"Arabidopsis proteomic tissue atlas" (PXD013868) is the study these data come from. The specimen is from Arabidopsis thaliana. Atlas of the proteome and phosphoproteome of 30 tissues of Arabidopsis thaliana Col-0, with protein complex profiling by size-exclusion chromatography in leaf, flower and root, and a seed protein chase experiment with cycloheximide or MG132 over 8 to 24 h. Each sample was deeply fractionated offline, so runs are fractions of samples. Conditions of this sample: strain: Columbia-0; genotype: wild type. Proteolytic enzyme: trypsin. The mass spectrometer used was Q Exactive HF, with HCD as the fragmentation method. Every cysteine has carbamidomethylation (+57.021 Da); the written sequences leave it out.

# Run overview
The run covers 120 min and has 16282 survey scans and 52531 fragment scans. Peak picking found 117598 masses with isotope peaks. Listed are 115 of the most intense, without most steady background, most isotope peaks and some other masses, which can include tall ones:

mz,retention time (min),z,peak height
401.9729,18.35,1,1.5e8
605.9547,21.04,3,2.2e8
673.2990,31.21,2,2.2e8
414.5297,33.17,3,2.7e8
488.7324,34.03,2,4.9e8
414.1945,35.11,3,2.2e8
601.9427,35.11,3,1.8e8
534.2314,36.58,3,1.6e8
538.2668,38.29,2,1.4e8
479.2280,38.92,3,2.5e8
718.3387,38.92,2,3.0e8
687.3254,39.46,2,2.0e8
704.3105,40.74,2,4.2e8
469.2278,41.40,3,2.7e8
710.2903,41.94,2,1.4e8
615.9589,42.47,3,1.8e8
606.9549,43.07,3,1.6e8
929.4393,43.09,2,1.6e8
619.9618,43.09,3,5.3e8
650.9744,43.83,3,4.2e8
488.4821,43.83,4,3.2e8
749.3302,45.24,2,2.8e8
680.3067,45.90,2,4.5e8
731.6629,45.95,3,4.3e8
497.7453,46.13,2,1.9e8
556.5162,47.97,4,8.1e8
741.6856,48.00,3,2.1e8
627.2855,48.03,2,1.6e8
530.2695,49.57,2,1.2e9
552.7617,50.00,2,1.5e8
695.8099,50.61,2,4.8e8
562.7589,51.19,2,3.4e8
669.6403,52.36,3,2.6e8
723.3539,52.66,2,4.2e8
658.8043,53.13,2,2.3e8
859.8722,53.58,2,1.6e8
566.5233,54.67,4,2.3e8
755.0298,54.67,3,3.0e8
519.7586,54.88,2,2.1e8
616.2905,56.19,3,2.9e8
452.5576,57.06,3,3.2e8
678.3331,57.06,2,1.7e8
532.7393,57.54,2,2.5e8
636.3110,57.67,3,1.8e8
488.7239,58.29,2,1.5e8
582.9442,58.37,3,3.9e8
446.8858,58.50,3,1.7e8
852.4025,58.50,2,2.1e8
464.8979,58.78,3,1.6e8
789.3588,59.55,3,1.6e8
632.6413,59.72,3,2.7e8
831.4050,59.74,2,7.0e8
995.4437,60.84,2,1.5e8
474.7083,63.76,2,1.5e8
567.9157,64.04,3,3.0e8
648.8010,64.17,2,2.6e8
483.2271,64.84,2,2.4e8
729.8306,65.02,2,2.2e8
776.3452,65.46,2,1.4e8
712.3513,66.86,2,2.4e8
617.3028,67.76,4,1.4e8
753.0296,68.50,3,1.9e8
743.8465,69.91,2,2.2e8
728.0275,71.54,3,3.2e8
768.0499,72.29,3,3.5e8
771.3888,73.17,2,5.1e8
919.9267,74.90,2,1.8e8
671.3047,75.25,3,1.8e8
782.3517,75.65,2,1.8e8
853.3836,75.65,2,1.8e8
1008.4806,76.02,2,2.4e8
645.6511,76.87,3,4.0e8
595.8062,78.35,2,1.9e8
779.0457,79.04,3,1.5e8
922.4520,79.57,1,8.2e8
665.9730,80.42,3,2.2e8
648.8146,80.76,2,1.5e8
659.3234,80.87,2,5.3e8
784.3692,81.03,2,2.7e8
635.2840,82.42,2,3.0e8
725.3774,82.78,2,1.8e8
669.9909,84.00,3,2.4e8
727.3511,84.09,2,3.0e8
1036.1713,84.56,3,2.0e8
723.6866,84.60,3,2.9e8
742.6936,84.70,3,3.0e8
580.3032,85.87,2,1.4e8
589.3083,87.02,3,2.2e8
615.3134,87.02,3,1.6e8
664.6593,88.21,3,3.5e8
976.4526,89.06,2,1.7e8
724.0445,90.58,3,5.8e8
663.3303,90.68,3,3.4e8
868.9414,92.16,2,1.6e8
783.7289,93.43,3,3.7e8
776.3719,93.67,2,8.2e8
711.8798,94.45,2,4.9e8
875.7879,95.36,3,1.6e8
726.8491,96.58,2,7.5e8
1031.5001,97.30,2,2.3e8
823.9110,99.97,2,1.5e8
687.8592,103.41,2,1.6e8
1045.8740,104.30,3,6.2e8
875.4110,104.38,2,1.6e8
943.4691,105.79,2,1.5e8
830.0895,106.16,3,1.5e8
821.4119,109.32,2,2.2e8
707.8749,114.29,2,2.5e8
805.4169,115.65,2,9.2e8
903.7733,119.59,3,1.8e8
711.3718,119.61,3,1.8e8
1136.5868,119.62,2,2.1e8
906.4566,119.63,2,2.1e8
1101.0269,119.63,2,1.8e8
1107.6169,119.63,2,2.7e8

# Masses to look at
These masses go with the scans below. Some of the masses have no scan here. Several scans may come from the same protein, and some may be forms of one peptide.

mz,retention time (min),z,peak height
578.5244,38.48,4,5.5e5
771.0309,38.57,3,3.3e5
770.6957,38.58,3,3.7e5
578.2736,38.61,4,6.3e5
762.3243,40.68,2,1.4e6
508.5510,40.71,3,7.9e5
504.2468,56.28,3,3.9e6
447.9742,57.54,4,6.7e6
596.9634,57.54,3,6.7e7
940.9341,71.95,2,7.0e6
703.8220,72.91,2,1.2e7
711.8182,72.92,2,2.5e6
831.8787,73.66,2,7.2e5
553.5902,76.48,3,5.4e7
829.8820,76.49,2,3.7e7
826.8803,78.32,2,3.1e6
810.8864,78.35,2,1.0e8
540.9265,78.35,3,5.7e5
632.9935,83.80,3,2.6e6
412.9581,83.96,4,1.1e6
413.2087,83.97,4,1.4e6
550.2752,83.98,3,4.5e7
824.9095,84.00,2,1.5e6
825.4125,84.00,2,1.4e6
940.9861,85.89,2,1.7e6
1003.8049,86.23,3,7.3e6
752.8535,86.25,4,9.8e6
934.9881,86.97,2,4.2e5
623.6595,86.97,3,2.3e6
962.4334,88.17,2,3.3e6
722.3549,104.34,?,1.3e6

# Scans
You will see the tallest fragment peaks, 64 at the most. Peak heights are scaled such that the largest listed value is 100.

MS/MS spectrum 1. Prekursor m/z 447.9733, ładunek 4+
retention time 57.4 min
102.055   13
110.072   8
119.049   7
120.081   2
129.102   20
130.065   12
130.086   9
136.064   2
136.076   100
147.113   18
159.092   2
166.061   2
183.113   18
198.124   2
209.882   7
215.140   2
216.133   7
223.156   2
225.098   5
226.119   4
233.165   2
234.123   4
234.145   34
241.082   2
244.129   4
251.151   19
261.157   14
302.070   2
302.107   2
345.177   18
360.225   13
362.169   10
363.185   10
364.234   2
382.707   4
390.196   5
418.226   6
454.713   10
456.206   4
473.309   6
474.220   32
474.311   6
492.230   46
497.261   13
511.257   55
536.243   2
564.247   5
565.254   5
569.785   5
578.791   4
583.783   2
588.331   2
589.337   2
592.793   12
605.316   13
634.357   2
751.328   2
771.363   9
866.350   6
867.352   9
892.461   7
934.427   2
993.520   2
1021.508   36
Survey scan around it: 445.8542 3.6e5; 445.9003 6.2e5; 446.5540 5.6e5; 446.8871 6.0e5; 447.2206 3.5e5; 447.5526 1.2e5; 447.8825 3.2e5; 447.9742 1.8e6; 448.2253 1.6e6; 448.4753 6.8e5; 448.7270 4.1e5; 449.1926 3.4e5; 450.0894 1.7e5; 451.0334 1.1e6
Candidate sequences:
1. LHLRDEAGEYLEESK (near certain)
Fragment assignments: 102.055 Imm-E, 110.072 Imm-H, 129.102 y1-H2O, 130.086 y1-NH3, 136.076 Imm-Y, 147.113 y1, 216.133 y2-H2O, 223.156 a2, 234.145 y2, 251.151 b2, 345.177 y3-H2O, 363.185 y3, 364.234 b3, 382.707 b6^2, 418.226 b7^2, 474.220 y4-H2O, 492.230 y4, 511.257 b9^2, 583.783 b10-H2O^2, 592.793 b10^2, 605.316 y5, 892.461 b8, 1021.508 b9

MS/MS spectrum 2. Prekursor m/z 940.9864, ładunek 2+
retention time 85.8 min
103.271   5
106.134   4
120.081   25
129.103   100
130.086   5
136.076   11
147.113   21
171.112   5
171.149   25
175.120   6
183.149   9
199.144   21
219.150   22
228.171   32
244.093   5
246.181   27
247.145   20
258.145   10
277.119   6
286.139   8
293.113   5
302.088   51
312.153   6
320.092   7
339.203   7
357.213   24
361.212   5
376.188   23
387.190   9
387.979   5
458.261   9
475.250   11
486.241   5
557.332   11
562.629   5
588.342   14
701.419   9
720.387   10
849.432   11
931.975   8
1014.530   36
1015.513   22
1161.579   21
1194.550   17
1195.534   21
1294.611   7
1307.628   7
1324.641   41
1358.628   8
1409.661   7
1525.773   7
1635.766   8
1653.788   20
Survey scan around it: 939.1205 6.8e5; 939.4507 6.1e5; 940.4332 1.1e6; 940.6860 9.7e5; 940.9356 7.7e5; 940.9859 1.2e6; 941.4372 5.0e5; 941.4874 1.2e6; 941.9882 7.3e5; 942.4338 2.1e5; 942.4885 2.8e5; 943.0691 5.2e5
Candidate sequences:
1. VKETVYEW[Oxidation]ELLNDVK (likely)
Fragment assignments: 129.103 y1-H2O, 130.086 y1-NH3, 136.076 Imm-Y, 147.113 y1, 228.171 b2, 246.181 y2, 258.145 internal KE, 293.113 internal YE, 339.203 b3-H2O, 357.213 b3, 361.212 y3, 458.261 b4, 475.250 y4, 557.332 b5, 588.342 y5, 701.419 y6, 720.387 b6, 849.432 b7, 931.975 prec-H2O^2, 1014.530 y8-H2O, 1015.513 y8-NH3, 1161.579 y9, 1307.628 y10-NH3, 1324.641 y10, 1653.788 y13

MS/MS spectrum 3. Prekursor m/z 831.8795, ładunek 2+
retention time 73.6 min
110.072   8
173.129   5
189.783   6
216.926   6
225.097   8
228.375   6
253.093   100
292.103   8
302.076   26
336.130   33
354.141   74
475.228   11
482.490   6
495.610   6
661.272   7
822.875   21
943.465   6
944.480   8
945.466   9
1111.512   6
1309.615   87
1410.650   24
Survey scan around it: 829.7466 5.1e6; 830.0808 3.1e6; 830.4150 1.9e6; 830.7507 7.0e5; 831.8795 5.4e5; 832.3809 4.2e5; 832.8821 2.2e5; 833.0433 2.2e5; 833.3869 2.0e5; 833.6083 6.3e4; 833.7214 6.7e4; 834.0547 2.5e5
Candidate sequences:
1. DHTPTLW[Trp->Kynurenin]FADNGER (long shot)
Fragment assignments: 110.072 Imm-H, 225.097 a2, 253.093 b2, 336.130 b3-H2O, 354.141 b3, 475.228 y4, 822.875 prec-H2O^2, 1111.512 y9, 1309.615 y11, 1410.650 y12

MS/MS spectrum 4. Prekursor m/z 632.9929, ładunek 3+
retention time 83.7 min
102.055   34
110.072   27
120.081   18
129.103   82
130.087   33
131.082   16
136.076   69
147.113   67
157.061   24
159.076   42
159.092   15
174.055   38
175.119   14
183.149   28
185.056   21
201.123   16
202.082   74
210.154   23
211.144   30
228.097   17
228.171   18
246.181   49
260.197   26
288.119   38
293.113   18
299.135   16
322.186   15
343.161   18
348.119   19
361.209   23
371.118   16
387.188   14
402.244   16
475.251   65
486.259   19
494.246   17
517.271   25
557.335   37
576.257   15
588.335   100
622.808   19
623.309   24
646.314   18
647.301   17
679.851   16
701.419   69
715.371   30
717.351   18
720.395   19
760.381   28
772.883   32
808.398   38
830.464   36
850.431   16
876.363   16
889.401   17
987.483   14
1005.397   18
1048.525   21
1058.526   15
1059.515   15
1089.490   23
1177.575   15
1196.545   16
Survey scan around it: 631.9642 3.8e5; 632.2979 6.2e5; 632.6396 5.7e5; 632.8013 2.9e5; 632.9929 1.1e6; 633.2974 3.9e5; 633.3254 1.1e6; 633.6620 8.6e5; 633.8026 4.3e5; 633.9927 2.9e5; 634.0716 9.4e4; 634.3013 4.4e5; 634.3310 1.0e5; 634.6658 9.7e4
Candidate sequences:
1. VKETVYEW[Dioxidation]ELLNDVK (very likely)
Fragment assignments: 102.055 Imm-E, 129.103 y1-H2O, 130.087 y1-NH3, 136.076 Imm-Y, 147.113 y1, 159.092 Imm-W, 201.123 internal TV, 211.144 b2-NH3, 228.171 b2, 246.181 y2, 293.113 internal YE, 343.161 internal LND, 348.119 internal EW[Dioxidation], 361.209 y3, 475.251 y4, 557.335 b5, 588.335 y5, 646.314 b10-H2O^2, 701.419 y6, 720.395 b6, 830.464 y7, 1048.525 y8, 1177.575 y9, 1196.545 b9

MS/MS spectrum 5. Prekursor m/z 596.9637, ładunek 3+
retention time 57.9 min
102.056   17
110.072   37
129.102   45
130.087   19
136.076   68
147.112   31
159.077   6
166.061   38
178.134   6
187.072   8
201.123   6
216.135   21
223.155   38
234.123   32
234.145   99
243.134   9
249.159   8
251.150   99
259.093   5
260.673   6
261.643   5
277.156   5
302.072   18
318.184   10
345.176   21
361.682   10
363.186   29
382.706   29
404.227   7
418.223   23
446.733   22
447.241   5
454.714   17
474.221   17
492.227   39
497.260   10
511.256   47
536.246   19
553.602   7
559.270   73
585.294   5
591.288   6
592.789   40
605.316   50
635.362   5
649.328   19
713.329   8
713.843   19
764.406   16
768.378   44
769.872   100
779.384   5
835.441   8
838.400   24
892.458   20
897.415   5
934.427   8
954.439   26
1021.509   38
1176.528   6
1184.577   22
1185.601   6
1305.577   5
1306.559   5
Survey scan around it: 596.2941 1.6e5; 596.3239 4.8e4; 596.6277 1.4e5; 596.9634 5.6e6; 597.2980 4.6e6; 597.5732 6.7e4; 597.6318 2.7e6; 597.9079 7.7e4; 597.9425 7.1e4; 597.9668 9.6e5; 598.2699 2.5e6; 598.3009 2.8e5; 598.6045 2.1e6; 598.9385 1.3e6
The same neutral mass as scan 1, at another charge and at about the same time. The peaks in common include scan 1's b9, b9^2, b10^2, y1, y2, y3, y4 and y5.
Candidate sequences:
1. LHLRDEAGEYLEESK (near certain)
Fragment assignments: 102.056 Imm-E, 110.072 Imm-H, 129.102 y1-H2O, 130.087 y1-NH3, 136.076 Imm-Y, 147.112 y1, 159.077 internal GE-CO, 187.072 internal GE, 216.135 y2-H2O, 223.155 a2, 234.145 y2, 243.134 internal LE, 249.159 internal YL-CO, 251.150 b2, 259.093 internal EE, 260.673 b4^2, 277.156 internal YL, 318.184 b5^2, 345.176 y3-H2O, 363.186 y3, 382.706 b6^2, 418.223 b7^2, 446.733 b8^2, 474.221 y4-H2O, 492.227 y4, 511.256 b9^2, 559.270 y14^3, 591.288 prec-NH3^3, 592.789 b10^2, 605.316 y5, 635.362 b5, 649.328 b11^2, 713.329 y12^2, 713.843 b12^2, 764.406 b6, 768.378 y6, 769.872 y13^2, 835.441 b7, 838.400 y14^2, 892.458 b8, 897.415 y7, 954.439 y8, 1021.509 b9, 1184.577 b10

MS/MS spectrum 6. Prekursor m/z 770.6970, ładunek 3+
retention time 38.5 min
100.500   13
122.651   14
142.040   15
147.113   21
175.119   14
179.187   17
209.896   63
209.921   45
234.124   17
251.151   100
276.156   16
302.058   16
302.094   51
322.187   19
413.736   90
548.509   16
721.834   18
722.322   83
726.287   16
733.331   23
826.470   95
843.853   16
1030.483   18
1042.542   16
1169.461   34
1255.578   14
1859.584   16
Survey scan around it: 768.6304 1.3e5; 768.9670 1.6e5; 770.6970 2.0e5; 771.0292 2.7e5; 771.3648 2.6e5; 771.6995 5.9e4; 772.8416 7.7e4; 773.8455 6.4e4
Candidate sequences:
1. LHANAEESSDDVTDPPKVEEK (very likely)
Fragment assignments: 147.113 y1, 251.151 b2, 276.156 y2, 322.187 b3, 413.736 y7^2, 826.470 y7, 1030.483 y19^2, 1042.542 y9, 1169.461 b11

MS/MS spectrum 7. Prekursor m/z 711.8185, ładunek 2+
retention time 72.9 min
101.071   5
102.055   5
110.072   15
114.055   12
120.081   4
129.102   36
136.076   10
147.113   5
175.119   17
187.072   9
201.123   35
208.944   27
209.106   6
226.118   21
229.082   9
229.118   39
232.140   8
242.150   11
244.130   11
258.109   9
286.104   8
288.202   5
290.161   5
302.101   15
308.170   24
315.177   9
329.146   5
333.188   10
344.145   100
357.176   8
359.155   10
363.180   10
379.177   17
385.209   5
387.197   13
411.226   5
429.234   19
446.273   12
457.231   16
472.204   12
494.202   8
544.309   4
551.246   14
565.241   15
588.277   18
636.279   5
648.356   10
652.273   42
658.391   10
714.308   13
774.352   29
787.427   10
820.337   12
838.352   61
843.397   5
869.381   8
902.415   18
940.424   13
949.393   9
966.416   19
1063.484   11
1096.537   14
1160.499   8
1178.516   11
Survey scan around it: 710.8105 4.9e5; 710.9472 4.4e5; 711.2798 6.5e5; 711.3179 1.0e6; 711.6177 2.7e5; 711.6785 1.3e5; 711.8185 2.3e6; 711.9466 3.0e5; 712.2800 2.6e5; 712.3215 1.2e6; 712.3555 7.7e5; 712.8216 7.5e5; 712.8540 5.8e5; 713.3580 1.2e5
Candidate sequences:
1. IDDLQWSADGM[Oxidation]R (near certain)
Fragment assignments: 101.071 Imm-Q, 175.119 y1, 187.072 internal AD, 201.123 a2, 229.118 b2, 242.150 internal LQ, 315.177 y3-CH4SO, 344.145 b3, 357.176 internal DLQ, 379.177 y3, 429.234 a4, 457.231 b4, 472.204 internal DDLQ, 494.202 y4, 565.241 y5, 588.277 y6-CH4SO, 652.273 y6, 774.352 y7-CH4SO, 820.337 y7-H2O, 838.352 y7, 902.415 y8-CH4SO, 949.393 y8-NH3, 966.416 y8

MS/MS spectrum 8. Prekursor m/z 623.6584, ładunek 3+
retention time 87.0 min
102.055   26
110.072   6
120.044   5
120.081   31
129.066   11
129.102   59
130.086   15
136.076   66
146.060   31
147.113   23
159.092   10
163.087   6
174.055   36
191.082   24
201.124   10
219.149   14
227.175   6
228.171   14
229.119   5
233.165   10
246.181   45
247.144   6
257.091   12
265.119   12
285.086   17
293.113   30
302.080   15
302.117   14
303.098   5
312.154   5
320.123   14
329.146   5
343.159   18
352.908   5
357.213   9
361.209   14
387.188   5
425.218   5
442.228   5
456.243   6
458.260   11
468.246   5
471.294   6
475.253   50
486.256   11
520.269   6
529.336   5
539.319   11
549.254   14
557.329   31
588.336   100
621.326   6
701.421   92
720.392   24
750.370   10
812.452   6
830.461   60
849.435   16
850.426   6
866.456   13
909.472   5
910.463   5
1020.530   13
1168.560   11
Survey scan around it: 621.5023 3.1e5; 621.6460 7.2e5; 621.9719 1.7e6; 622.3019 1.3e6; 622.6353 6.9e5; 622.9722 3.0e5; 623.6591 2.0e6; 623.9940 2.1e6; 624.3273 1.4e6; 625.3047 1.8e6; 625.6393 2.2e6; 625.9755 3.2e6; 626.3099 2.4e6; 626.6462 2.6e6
Against scan 4, the neutral mass is about 28.00 Da lighter. Recurring here: that scan's b6, y1, y2, y3, y4, y5, y6 and y7. Shifted by that mass: scan 4's b9 to 1168.560, y8 to 1020.530.
Candidate sequences:
1. VKETVYEW[Trp->Kynurenin]ELLNDVK (very likely)
Fragment assignments: 102.055 Imm-E, 129.102 y1-H2O, 130.086 y1-NH3, 136.076 Imm-Y, 147.113 y1, 159.092 Imm-W, 201.124 internal TV, 227.175 internal LL, 228.171 b2, 246.181 y2, 265.119 internal YE-CO, 293.113 internal YE, 320.123 internal EW[Trp->Kynurenin], 329.146 internal NDV, 343.159 internal LND, 357.213 b3, 361.209 y3, 425.218 b7^2, 442.228 internal LNDV, 456.243 internal LLND, 458.260 b4, 475.253 y4, 529.336 a5, 539.319 b5-H2O, 557.329 b5, 588.336 y5, 701.421 y6, 720.392 b6, 812.452 y7-H2O, 830.461 y7, 849.435 b7, 1020.530 y8, 1168.560 b9

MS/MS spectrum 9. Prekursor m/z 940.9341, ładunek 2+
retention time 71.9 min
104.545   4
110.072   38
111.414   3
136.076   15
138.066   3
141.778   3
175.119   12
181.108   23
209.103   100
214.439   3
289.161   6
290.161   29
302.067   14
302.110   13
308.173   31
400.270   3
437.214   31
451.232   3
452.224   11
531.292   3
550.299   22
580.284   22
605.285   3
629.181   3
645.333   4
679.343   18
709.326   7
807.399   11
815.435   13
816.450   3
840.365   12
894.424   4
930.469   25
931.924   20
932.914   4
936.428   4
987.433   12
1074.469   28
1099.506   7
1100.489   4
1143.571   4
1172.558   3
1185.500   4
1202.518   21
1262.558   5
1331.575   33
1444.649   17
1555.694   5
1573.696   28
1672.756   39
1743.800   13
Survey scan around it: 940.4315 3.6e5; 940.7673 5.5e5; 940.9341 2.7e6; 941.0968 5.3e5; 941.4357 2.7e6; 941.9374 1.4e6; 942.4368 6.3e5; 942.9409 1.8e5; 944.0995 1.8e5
Candidate sequences:
1. HAVELEQSFMEGAYNR (near certain)
Fragment assignments: 110.072 Imm-H, 136.076 Imm-Y, 175.119 y1, 181.108 a2, 209.103 b2, 289.161 y2, 290.161 b3-H2O, 308.173 b3, 437.214 b4, 452.224 y3, 550.299 b5, 580.284 y5, 679.343 b6, 709.326 y6, 807.399 b7, 840.365 y7, 894.424 b8, 931.924 prec-H2O^2, 987.433 y8, 1074.469 y9, 1185.500 y10-NH3, 1202.518 y10, 1331.575 y11, 1444.649 y12, 1555.694 y13-H2O, 1573.696 y13, 1672.756 y14, 1743.800 y15

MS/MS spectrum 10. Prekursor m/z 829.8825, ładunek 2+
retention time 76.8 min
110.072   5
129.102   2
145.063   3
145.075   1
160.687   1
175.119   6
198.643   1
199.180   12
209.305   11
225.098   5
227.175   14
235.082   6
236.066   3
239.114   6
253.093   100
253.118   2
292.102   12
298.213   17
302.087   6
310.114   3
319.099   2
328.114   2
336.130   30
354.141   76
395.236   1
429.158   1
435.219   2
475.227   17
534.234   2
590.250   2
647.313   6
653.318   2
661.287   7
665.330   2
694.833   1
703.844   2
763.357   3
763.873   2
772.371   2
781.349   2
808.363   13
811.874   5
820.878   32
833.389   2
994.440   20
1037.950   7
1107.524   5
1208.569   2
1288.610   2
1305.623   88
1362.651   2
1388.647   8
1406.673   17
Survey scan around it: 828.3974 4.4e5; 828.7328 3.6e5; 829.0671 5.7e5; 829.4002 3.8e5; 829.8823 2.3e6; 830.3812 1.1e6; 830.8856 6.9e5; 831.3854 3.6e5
Candidate sequences:
1. DHTPTLWFADNGER (near certain)
Fragment assignments: 110.072 Imm-H, 175.119 y1, 225.098 a2, 235.082 b2-H2O, 239.114 internal HT, 253.093 b2, 336.130 b3-H2O, 354.141 b3, 475.227 y4, 534.234 b5-H2O, 590.250 y5, 647.313 b6-H2O, 653.318 y11^2, 661.287 y6, 665.330 b6, 694.833 y12-H2O^2, 703.844 y12^2, 763.357 y13-H2O^2, 772.371 y13^2, 808.363 y7, 820.878 prec-H2O^2, 833.389 b7-H2O, 994.440 y8, 1107.524 y9, 1208.569 y10, 1288.610 y11-NH3, 1305.623 y11, 1388.647 y12-H2O, 1406.673 y12

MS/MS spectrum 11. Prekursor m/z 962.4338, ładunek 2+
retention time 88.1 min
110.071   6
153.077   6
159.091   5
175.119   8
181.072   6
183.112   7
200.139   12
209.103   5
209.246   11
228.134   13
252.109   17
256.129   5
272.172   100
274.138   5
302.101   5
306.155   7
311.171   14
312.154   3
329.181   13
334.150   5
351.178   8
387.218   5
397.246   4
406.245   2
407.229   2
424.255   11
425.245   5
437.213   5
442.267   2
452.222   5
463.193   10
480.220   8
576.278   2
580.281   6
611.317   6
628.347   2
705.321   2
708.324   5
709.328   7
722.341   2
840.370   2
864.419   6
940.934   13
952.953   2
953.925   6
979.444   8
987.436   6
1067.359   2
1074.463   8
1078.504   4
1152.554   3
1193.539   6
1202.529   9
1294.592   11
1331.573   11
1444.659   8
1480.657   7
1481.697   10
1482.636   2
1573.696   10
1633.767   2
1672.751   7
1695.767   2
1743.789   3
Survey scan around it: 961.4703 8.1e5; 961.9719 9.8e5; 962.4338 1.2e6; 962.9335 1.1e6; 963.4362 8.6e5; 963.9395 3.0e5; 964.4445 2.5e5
Against scan 9, the neutral mass is about 43.00 Da heavier. The peaks in common include that scan's y8, y9, y10, y11, y12, y13, y14 and y15. Moved by the same mass: that scan's b2 to 252.109, b3 to 351.178, b4 to 480.220, b6 to 722.341.
Candidate sequences:
1. [Carbamyl]-HAVELEQSFMEGAYNR (very likely)
Fragment assignments: 110.071 Imm-H, 153.077 a1, 175.119 y1, 181.072 b1, 252.109 b2, 351.178 b3, 452.222 y3, 480.220 b4, 580.281 y5, 709.328 y6, 722.341 b6, 840.370 y7, 953.925 prec-NH3^2, 987.436 y8, 1074.463 y9, 1202.529 y10, 1331.573 y11, 1444.659 y12, 1573.696 y13, 1672.751 y14, 1743.789 y15

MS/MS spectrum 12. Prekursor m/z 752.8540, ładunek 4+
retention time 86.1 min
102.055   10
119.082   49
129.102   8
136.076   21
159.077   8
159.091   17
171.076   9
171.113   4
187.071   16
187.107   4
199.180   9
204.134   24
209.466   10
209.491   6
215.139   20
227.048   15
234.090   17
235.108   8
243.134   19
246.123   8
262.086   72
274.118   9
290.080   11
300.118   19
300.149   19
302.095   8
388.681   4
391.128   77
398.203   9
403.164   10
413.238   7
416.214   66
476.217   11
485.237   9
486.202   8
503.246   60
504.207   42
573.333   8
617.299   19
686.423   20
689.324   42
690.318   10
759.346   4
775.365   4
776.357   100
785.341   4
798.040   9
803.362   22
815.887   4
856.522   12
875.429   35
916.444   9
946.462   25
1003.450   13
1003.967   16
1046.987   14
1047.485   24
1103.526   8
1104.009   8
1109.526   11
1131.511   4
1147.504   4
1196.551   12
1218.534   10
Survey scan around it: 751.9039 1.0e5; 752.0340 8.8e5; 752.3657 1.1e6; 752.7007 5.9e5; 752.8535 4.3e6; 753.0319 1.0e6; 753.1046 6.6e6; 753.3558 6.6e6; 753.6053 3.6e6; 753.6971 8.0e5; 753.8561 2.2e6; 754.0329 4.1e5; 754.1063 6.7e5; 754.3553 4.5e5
Candidate sequences:
1. TCEILGELSSDDGHKGSIYAVSWSPDGK (near certain)
Fragment assignments: 102.055 Imm-E, 129.102 y1-H2O, 136.076 Imm-Y, 159.077 internal GE-CO, 159.091 Imm-W, 171.113 internal LG, 187.071 internal GE, 187.107 y2-NH3, 204.134 y2, 215.139 internal EI-CO, 234.090 a2, 235.108 internal YA, 243.134 internal EI, 246.123 internal SW-CO, 262.086 b2, 274.118 internal SW, 290.080 internal CE, 300.118 internal SPD, 388.681 y7^2, 391.128 b3, 398.203 y4-H2O, 403.164 internal CEI, 413.238 internal EILG, 416.214 y4, 476.217 a4, 485.237 y5-H2O, 486.202 b4-H2O, 503.246 y5, 504.207 b4, 617.299 b5, 689.324 y6, 775.365 a7, 776.357 y7, 798.040 y23^3, 803.362 b7, 875.429 y8, 916.444 b8, 946.462 y9, 1046.987 y20^2, 1047.485 y20^2 M+1, 1103.526 y21^2, 1109.526 y10, 1196.551 y23^2

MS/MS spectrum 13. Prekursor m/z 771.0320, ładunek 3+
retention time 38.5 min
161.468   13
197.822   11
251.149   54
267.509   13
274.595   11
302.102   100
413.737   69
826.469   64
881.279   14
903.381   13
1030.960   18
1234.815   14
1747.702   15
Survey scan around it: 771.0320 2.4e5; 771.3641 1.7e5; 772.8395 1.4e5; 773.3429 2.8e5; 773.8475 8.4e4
Candidate sequences:
1. LHANAEESSDDVTDPPKVEEK via the M+1 peak (toss-up)
2. LHAN[Deamidated]AEESSDDVTDPPKVEEK (long shot)
Fragment assignments, taking the likeliest candidate: 251.149 b2, 413.737 y7^2, 826.469 y7

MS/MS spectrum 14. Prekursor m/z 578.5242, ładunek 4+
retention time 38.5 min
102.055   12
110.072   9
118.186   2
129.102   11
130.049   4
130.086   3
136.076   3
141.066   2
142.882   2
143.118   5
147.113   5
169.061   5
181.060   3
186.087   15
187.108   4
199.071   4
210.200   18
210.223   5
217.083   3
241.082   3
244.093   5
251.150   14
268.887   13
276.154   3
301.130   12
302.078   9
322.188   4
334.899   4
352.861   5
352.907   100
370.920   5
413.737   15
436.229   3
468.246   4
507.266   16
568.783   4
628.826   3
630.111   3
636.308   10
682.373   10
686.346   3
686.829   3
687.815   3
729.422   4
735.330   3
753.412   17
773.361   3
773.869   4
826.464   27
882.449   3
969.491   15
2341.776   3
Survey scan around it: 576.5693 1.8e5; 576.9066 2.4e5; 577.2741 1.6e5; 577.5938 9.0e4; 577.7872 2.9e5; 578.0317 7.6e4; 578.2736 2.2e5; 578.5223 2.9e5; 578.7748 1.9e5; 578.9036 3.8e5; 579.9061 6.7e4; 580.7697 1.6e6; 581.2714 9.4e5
Candidate sequences:
1. LHANAEESSDDVTDPPKVEEK via the M+1 peak (near certain)
Fragment assignments: 102.055 Imm-E, 110.072 Imm-H, 129.102 y1-H2O, 130.086 y1-NH3, 147.113 y1, 251.150 b2, 276.154 y2, 322.188 b3, 413.737 y7^2, 436.229 b4, 507.266 b5, 628.826 y11^2, 636.308 b6, 729.422 y6, 773.361 y14^2, 773.869 y14^2 M+1, 826.464 y7

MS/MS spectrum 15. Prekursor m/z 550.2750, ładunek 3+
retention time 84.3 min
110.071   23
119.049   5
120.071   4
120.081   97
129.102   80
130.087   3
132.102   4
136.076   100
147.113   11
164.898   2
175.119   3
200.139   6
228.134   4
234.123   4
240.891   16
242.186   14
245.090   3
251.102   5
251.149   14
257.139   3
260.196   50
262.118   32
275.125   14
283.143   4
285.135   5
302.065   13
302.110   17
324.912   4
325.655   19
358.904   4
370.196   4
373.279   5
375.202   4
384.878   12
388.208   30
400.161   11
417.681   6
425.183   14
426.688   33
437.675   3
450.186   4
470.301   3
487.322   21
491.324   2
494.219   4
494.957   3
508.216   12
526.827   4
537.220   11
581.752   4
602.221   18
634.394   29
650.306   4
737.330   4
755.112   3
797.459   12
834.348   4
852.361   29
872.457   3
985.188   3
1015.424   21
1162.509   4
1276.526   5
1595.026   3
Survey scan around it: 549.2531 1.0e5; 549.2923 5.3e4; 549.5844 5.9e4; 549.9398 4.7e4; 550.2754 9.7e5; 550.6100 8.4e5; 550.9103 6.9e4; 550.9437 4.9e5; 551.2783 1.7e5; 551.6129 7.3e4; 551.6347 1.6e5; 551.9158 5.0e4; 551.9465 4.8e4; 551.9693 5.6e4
Candidate sequences:
1. LHHFDSDYFNIKI (near certain)
Fragment assignments: 110.071 Imm-H, 120.081 Imm-F, 132.102 y1, 136.076 Imm-Y, 200.139 internal NI-CO, 228.134 internal NI, 234.123 internal FN-CO, 242.186 y2-H2O, 251.149 b2, 257.139 internal HF-CO, 260.196 y2, 262.118 internal FN, 275.125 internal HH, 285.135 internal HF, 325.655 b5^2, 370.196 b3-H2O, 373.279 y3, 375.202 internal FNI, 388.208 b3, 400.161 internal HFD, 417.681 b7-H2O^2, 425.183 internal YFN, 426.688 b7^2, 470.301 y4-NH3, 487.322 y4, 508.216 b8^2, 537.220 internal HHFD, 581.752 b9^2, 634.394 y5, 650.306 b5, 737.330 b6, 797.459 y6, 834.348 b7-H2O, 852.361 b7, 1015.424 b8, 1162.509 b9, 1276.526 b10

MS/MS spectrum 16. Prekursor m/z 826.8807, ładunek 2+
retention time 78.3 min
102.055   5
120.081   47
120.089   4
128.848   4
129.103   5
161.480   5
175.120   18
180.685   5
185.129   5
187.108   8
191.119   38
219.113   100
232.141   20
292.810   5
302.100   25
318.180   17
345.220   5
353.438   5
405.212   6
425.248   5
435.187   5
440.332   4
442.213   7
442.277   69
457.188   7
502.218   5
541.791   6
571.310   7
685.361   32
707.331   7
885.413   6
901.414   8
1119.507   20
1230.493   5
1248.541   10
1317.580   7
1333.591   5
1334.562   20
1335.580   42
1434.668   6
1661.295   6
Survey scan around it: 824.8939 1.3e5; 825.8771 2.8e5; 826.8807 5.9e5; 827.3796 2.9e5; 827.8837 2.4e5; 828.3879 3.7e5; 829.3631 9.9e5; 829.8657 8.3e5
Candidate sequences:
1. FAVSEDTW[Dioxidation]NEPLGR (very likely)
Fragment assignments: 102.055 Imm-E, 120.081 Imm-F, 175.120 y1, 187.108 internal VS, 191.119 a2, 219.113 b2, 232.141 y2, 318.180 b3, 345.220 y3, 405.212 b4, 425.248 y4-NH3, 442.277 y4, 571.310 y5, 685.361 y6, 885.413 y7-H2O, 1119.507 y9, 1248.541 y10, 1317.580 y11-H2O, 1335.580 y11, 1434.668 y12

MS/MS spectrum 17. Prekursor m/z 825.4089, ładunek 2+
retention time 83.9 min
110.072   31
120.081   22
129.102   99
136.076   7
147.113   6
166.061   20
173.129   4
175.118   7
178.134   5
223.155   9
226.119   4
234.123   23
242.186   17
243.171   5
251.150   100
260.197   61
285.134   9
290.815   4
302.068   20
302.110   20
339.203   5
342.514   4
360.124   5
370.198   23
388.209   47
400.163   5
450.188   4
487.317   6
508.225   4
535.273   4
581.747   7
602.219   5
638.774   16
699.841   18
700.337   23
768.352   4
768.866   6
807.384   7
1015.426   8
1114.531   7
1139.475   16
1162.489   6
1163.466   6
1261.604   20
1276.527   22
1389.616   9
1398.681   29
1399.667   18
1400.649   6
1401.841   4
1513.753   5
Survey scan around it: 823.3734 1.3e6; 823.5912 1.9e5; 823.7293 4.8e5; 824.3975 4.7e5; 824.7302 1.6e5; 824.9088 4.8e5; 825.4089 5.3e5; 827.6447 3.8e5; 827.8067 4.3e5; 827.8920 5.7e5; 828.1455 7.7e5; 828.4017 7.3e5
Candidate sequences:
1. LHHFDSDYFNIKI via the M+1 peak (near certain)
Fragment assignments: 110.072 Imm-H, 120.081 Imm-F, 136.076 Imm-Y, 223.155 a2, 242.186 y2-H2O, 243.171 y2-NH3, 251.150 b2, 260.197 y2, 285.134 internal HF, 370.198 b3-H2O, 388.209 b3, 400.163 internal HFD, 487.317 y4, 508.225 b8^2, 535.273 b4, 581.747 b9^2, 638.774 b10^2, 699.841 y11^2, 700.337 y11^2 M+1, 1015.426 b8, 1114.531 y9, 1162.489 b9, 1261.604 y10, 1276.527 b10, 1389.616 b11, 1398.681 y11

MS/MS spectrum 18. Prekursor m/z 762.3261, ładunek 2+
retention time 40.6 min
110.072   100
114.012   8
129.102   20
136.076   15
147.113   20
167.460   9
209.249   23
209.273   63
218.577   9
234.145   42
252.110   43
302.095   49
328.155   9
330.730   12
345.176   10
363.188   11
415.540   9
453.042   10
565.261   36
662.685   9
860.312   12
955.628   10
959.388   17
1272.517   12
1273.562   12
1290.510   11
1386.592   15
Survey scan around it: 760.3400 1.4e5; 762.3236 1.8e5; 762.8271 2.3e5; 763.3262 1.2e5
Candidate sequences:
1. HNDDSQYVW[Oxidation]ESK (very likely)
Fragment assignments: 110.072 Imm-H, 129.102 y1-H2O, 136.076 Imm-Y, 147.113 y1, 234.145 y2, 252.110 b2, 345.176 y3-H2O, 363.188 y3, 565.261 y4, 860.312 b7, 959.388 b8, 1290.510 b10, 1386.592 y11

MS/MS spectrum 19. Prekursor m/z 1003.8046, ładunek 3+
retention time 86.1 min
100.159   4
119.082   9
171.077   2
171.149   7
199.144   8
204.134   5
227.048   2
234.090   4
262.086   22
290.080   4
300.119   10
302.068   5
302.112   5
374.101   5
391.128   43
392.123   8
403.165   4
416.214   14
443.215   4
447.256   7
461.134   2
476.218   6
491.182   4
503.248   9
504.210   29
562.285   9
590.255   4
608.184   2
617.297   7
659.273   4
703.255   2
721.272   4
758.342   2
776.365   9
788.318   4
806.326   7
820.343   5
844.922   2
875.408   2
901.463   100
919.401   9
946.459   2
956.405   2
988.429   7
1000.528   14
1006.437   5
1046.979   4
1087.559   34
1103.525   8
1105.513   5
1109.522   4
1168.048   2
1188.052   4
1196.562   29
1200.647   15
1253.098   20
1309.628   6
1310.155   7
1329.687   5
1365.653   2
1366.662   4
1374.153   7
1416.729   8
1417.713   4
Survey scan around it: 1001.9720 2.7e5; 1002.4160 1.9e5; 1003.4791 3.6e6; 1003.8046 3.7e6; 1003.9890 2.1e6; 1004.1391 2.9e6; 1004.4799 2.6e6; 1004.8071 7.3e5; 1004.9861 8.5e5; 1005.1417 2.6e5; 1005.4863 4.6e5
Candidate sequences:
1. TCEILGELSSDDGHKGSIYAVSWSPDGK via the M+1 peak (near certain)
Fragment assignments: 204.134 y2, 234.090 a2, 262.086 b2, 300.119 internal SPD, 391.128 b3, 403.165 internal CEI, 416.214 y4, 476.218 a4, 503.248 y5, 504.210 b4, 617.297 b5, 758.342 y7-H2O, 776.365 y7, 844.922 y16^2, 946.459 y9, 1046.979 y20^2, 1103.525 y21^2, 1109.522 y10, 1168.048 y22^2, 1188.052 y23-NH3^2, 1196.562 y23^2, 1253.098 y24^2, 1309.628 y12, 1365.653 y26-NH3^2, 1366.662 y13, 1374.153 y26^2

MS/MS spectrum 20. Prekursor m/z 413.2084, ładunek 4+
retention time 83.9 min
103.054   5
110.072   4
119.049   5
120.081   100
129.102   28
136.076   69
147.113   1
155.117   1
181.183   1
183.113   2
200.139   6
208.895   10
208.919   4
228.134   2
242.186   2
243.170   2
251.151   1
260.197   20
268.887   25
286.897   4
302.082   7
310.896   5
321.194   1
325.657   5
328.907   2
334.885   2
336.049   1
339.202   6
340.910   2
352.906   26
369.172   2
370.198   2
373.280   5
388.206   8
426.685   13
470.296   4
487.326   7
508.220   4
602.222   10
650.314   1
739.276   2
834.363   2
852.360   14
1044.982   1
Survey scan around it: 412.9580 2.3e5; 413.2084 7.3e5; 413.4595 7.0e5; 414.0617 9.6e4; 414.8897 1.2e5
Candidate sequences:
1. LHHFDSDYFNIKI via the M+1 peak (near certain)
Fragment assignments: 110.072 Imm-H, 120.081 Imm-F, 136.076 Imm-Y, 200.139 internal NI-CO, 228.134 internal NI, 242.186 y2-H2O, 243.170 y2-NH3, 251.151 b2, 260.197 y2, 325.657 b5^2, 369.172 b6^2, 370.198 b3-H2O, 373.280 y3, 388.206 b3, 426.685 b7^2, 470.296 y4-NH3, 487.326 y4, 508.220 b8^2, 650.314 b5, 834.363 b7-H2O, 852.360 b7

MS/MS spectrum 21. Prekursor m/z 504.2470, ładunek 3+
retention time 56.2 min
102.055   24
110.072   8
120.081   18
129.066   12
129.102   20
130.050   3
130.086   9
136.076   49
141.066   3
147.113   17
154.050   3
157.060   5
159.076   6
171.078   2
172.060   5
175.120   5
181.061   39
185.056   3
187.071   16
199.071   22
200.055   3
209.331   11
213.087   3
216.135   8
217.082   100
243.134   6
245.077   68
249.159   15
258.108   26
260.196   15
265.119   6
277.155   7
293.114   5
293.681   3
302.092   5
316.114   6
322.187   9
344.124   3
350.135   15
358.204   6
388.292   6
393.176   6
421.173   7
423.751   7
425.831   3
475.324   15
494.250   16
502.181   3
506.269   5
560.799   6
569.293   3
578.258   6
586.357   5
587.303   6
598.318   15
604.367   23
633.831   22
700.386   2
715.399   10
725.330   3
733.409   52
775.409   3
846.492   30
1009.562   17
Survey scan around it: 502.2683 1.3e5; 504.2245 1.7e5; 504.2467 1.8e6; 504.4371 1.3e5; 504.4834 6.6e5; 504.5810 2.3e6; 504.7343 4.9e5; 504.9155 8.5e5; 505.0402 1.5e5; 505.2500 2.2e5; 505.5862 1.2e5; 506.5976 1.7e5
Candidate sequences:
1. DEAGEYLEESKLK (near certain)
Fragment assignments: 102.055 Imm-E, 129.066 internal AG, 129.102 y1-H2O, 130.086 y1-NH3, 136.076 Imm-Y, 147.113 y1, 159.076 internal GE-CO, 187.071 internal GE, 216.135 internal SK, 217.082 a2, 243.134 internal LE, 245.077 b2, 249.159 internal YL-CO, 258.108 internal EAG, 260.196 y2, 265.119 internal EY-CO, 277.155 internal YL, 293.114 internal EY, 293.681 y5-H2O^2, 316.114 b3, 350.135 internal GEY, 358.204 y6-H2O^2, 388.292 y3, 421.173 internal AGEY, 423.751 y7^2, 475.324 y4, 502.181 b5, 560.799 y9-H2O^2, 586.357 y5-H2O, 598.318 y10^2, 604.367 y5, 633.831 y11^2, 715.399 y6-H2O, 733.409 y6, 846.492 y7, 1009.562 y8

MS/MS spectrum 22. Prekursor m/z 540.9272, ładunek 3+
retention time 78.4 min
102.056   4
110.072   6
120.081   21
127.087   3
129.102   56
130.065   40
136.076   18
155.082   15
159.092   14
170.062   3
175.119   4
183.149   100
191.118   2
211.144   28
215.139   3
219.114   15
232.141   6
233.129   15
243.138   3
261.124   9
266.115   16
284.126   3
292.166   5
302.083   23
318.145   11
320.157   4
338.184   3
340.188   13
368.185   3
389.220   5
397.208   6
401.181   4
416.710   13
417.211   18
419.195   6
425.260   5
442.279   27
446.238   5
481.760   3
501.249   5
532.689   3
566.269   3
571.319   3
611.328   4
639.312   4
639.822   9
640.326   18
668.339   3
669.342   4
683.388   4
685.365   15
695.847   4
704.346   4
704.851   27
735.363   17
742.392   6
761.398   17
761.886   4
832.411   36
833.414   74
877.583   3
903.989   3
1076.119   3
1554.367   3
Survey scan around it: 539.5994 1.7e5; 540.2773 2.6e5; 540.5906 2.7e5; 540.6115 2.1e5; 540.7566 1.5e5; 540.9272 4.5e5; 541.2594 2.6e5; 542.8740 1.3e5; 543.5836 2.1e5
Compared with scan 16, this peptide measures about 31.99 Da lighter. Shared peaks include scan 16's b2, y1, y2, y4, y5 and y6.
Candidate sequences:
1. FAVSEDTWNEPLGR (very likely)
Fragment assignments: 102.056 Imm-E, 120.081 Imm-F, 159.092 Imm-W, 175.119 y1, 191.118 a2, 219.114 b2, 232.141 y2, 442.279 y4, 571.319 y5, 668.339 y6-NH3, 685.365 y6

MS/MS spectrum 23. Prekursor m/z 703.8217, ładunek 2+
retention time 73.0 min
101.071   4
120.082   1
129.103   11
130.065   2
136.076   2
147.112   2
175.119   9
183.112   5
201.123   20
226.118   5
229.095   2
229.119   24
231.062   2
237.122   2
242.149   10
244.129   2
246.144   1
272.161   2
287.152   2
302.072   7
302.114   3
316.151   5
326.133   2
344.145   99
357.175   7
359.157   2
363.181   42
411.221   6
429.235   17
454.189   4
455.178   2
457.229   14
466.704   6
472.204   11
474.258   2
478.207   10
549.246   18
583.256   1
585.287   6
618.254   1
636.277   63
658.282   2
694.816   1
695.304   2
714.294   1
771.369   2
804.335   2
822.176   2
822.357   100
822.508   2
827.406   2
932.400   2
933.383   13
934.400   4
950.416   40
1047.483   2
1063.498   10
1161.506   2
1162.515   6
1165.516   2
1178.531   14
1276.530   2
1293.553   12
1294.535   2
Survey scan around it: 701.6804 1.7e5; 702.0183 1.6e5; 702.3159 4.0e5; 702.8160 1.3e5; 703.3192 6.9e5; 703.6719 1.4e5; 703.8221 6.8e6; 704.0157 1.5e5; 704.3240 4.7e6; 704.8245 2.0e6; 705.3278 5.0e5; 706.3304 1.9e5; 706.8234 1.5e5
Relative to scan 7, the neutral mass is about 15.99 Da lighter. Recurring here: scan 7's b2, b3, b4 and y1. Moved by the same mass: that scan's y3 to 363.181, y4 to 478.207, y5 to 549.246, y6 to 636.277, y7 to 822.357.
Candidate sequences:
1. IDDLQWSADGMR (near certain)
Fragment assignments: 101.071 Imm-Q, 175.119 y1, 201.123 a2, 229.119 b2, 231.062 internal DD, 242.149 internal LQ, 316.151 a3, 326.133 b3-H2O, 344.145 b3, 357.175 internal DLQ, 363.181 y3, 429.235 a4, 457.229 b4, 466.704 y8-H2O^2, 472.204 internal DDLQ, 478.207 y4, 549.246 y5, 585.287 b5, 636.277 y6, 694.816 prec-H2O^2, 695.304 prec-NH3^2, 771.369 b6, 822.357 y7, 932.400 y8-H2O, 933.383 y8-NH3, 950.416 y8, 1063.498 y9, 1161.506 y10-NH3, 1178.531 y10, 1276.530 y11-NH3, 1293.553 y11

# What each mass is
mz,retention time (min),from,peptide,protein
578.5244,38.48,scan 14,LHANAEESSDDVTDPPKVEEK via the M+1 peak,HSP90-7
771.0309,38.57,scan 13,LHANAEESSDDVTDPPKVEEK via the M+1 peak (uncertain),"HSP90-7, if the peptide is right"
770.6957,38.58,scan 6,LHANAEESSDDVTDPPKVEEK,HSP90-7
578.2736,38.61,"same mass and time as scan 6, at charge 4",LHANAEESSDDVTDPPKVEEK,HSP90-7
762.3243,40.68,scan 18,HNDDSQYVW[Oxidation]ESK,HSP90-7
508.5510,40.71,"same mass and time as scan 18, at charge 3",HNDDSQYVW[Oxidation]ESK,HSP90-7
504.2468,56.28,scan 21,DEAGEYLEESKLK,HSP90-7
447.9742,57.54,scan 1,LHLRDEAGEYLEESK,HSP90-7
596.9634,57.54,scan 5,LHLRDEAGEYLEESK,HSP90-7
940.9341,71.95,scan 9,HAVELEQSFMEGAYNR,RPN12A (or a close relative)
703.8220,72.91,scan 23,IDDLQWSADGMR,AIP1-2
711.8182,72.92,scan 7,IDDLQWSADGM[Oxidation]R,AIP1-2
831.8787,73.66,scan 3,DHTPTLW[Trp->Kynurenin]FADNGER (only a guess),"TIF3I1, if the peptide is right"
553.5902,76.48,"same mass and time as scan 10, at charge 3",DHTPTLWFADNGER,TIF3I1
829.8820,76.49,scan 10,DHTPTLWFADNGER,TIF3I1
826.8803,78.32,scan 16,FAVSEDTW[Dioxidation]NEPLGR,HSP90-7
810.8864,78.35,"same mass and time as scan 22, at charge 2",FAVSEDTWNEPLGR,HSP90-7
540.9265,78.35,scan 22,FAVSEDTWNEPLGR,HSP90-7
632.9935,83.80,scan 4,VKETVYEW[Dioxidation]ELLNDVK,HSP90-7
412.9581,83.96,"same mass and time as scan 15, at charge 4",LHHFDSDYFNIKI,TIF3I1
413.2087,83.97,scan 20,LHHFDSDYFNIKI via the M+1 peak,TIF3I1
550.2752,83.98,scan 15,LHHFDSDYFNIKI,TIF3I1
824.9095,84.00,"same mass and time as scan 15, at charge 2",LHHFDSDYFNIKI,TIF3I1
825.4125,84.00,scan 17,LHHFDSDYFNIKI via the M+1 peak,TIF3I1
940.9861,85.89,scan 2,VKETVYEW[Oxidation]ELLNDVK (uncertain),"HSP90-7, if the peptide is right"
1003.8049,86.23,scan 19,TCEILGELSSDDGHKGSIYAVSWSPDGK via the M+1 peak,AIP1-2
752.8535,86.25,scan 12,TCEILGELSSDDGHKGSIYAVSWSPDGK,AIP1-2
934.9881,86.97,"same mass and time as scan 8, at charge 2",VKETVYEW[Trp->Kynurenin]ELLNDVK,HSP90-7
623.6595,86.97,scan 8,VKETVYEW[Trp->Kynurenin]ELLNDVK,HSP90-7
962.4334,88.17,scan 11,[Carbamyl]-HAVELEQSFMEGAYNR,RPN12A (or a close relative)
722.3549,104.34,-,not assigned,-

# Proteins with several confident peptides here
- Scans 1, 4, 5, 6, 8, 14, 16, 18, 21 and 22: 6 peptides of Endoplasmin homolog (HSP90-7, Q9STX5). These scans cover residues 26-46, 215-226, 231-244, 250-266 and 331-345 of its 823 residues. Scans 2 and 13 may belong here too.
- Scans 7, 12, 19 and 23: 2 peptides of Actin-interacting protein 1-2 (AIP1-2, Q9LV35). These scans cover residues 102-113 and 218-245 of its 609 residues.
- Scans 10, 15, 17 and 20: 2 peptides of Eukaryotic translation initiation factor 3 subunit I (TIF3I1, Q38884). These scans cover residues 31-44 and 316-328 of its 328 residues. Scan 3 may belong here too.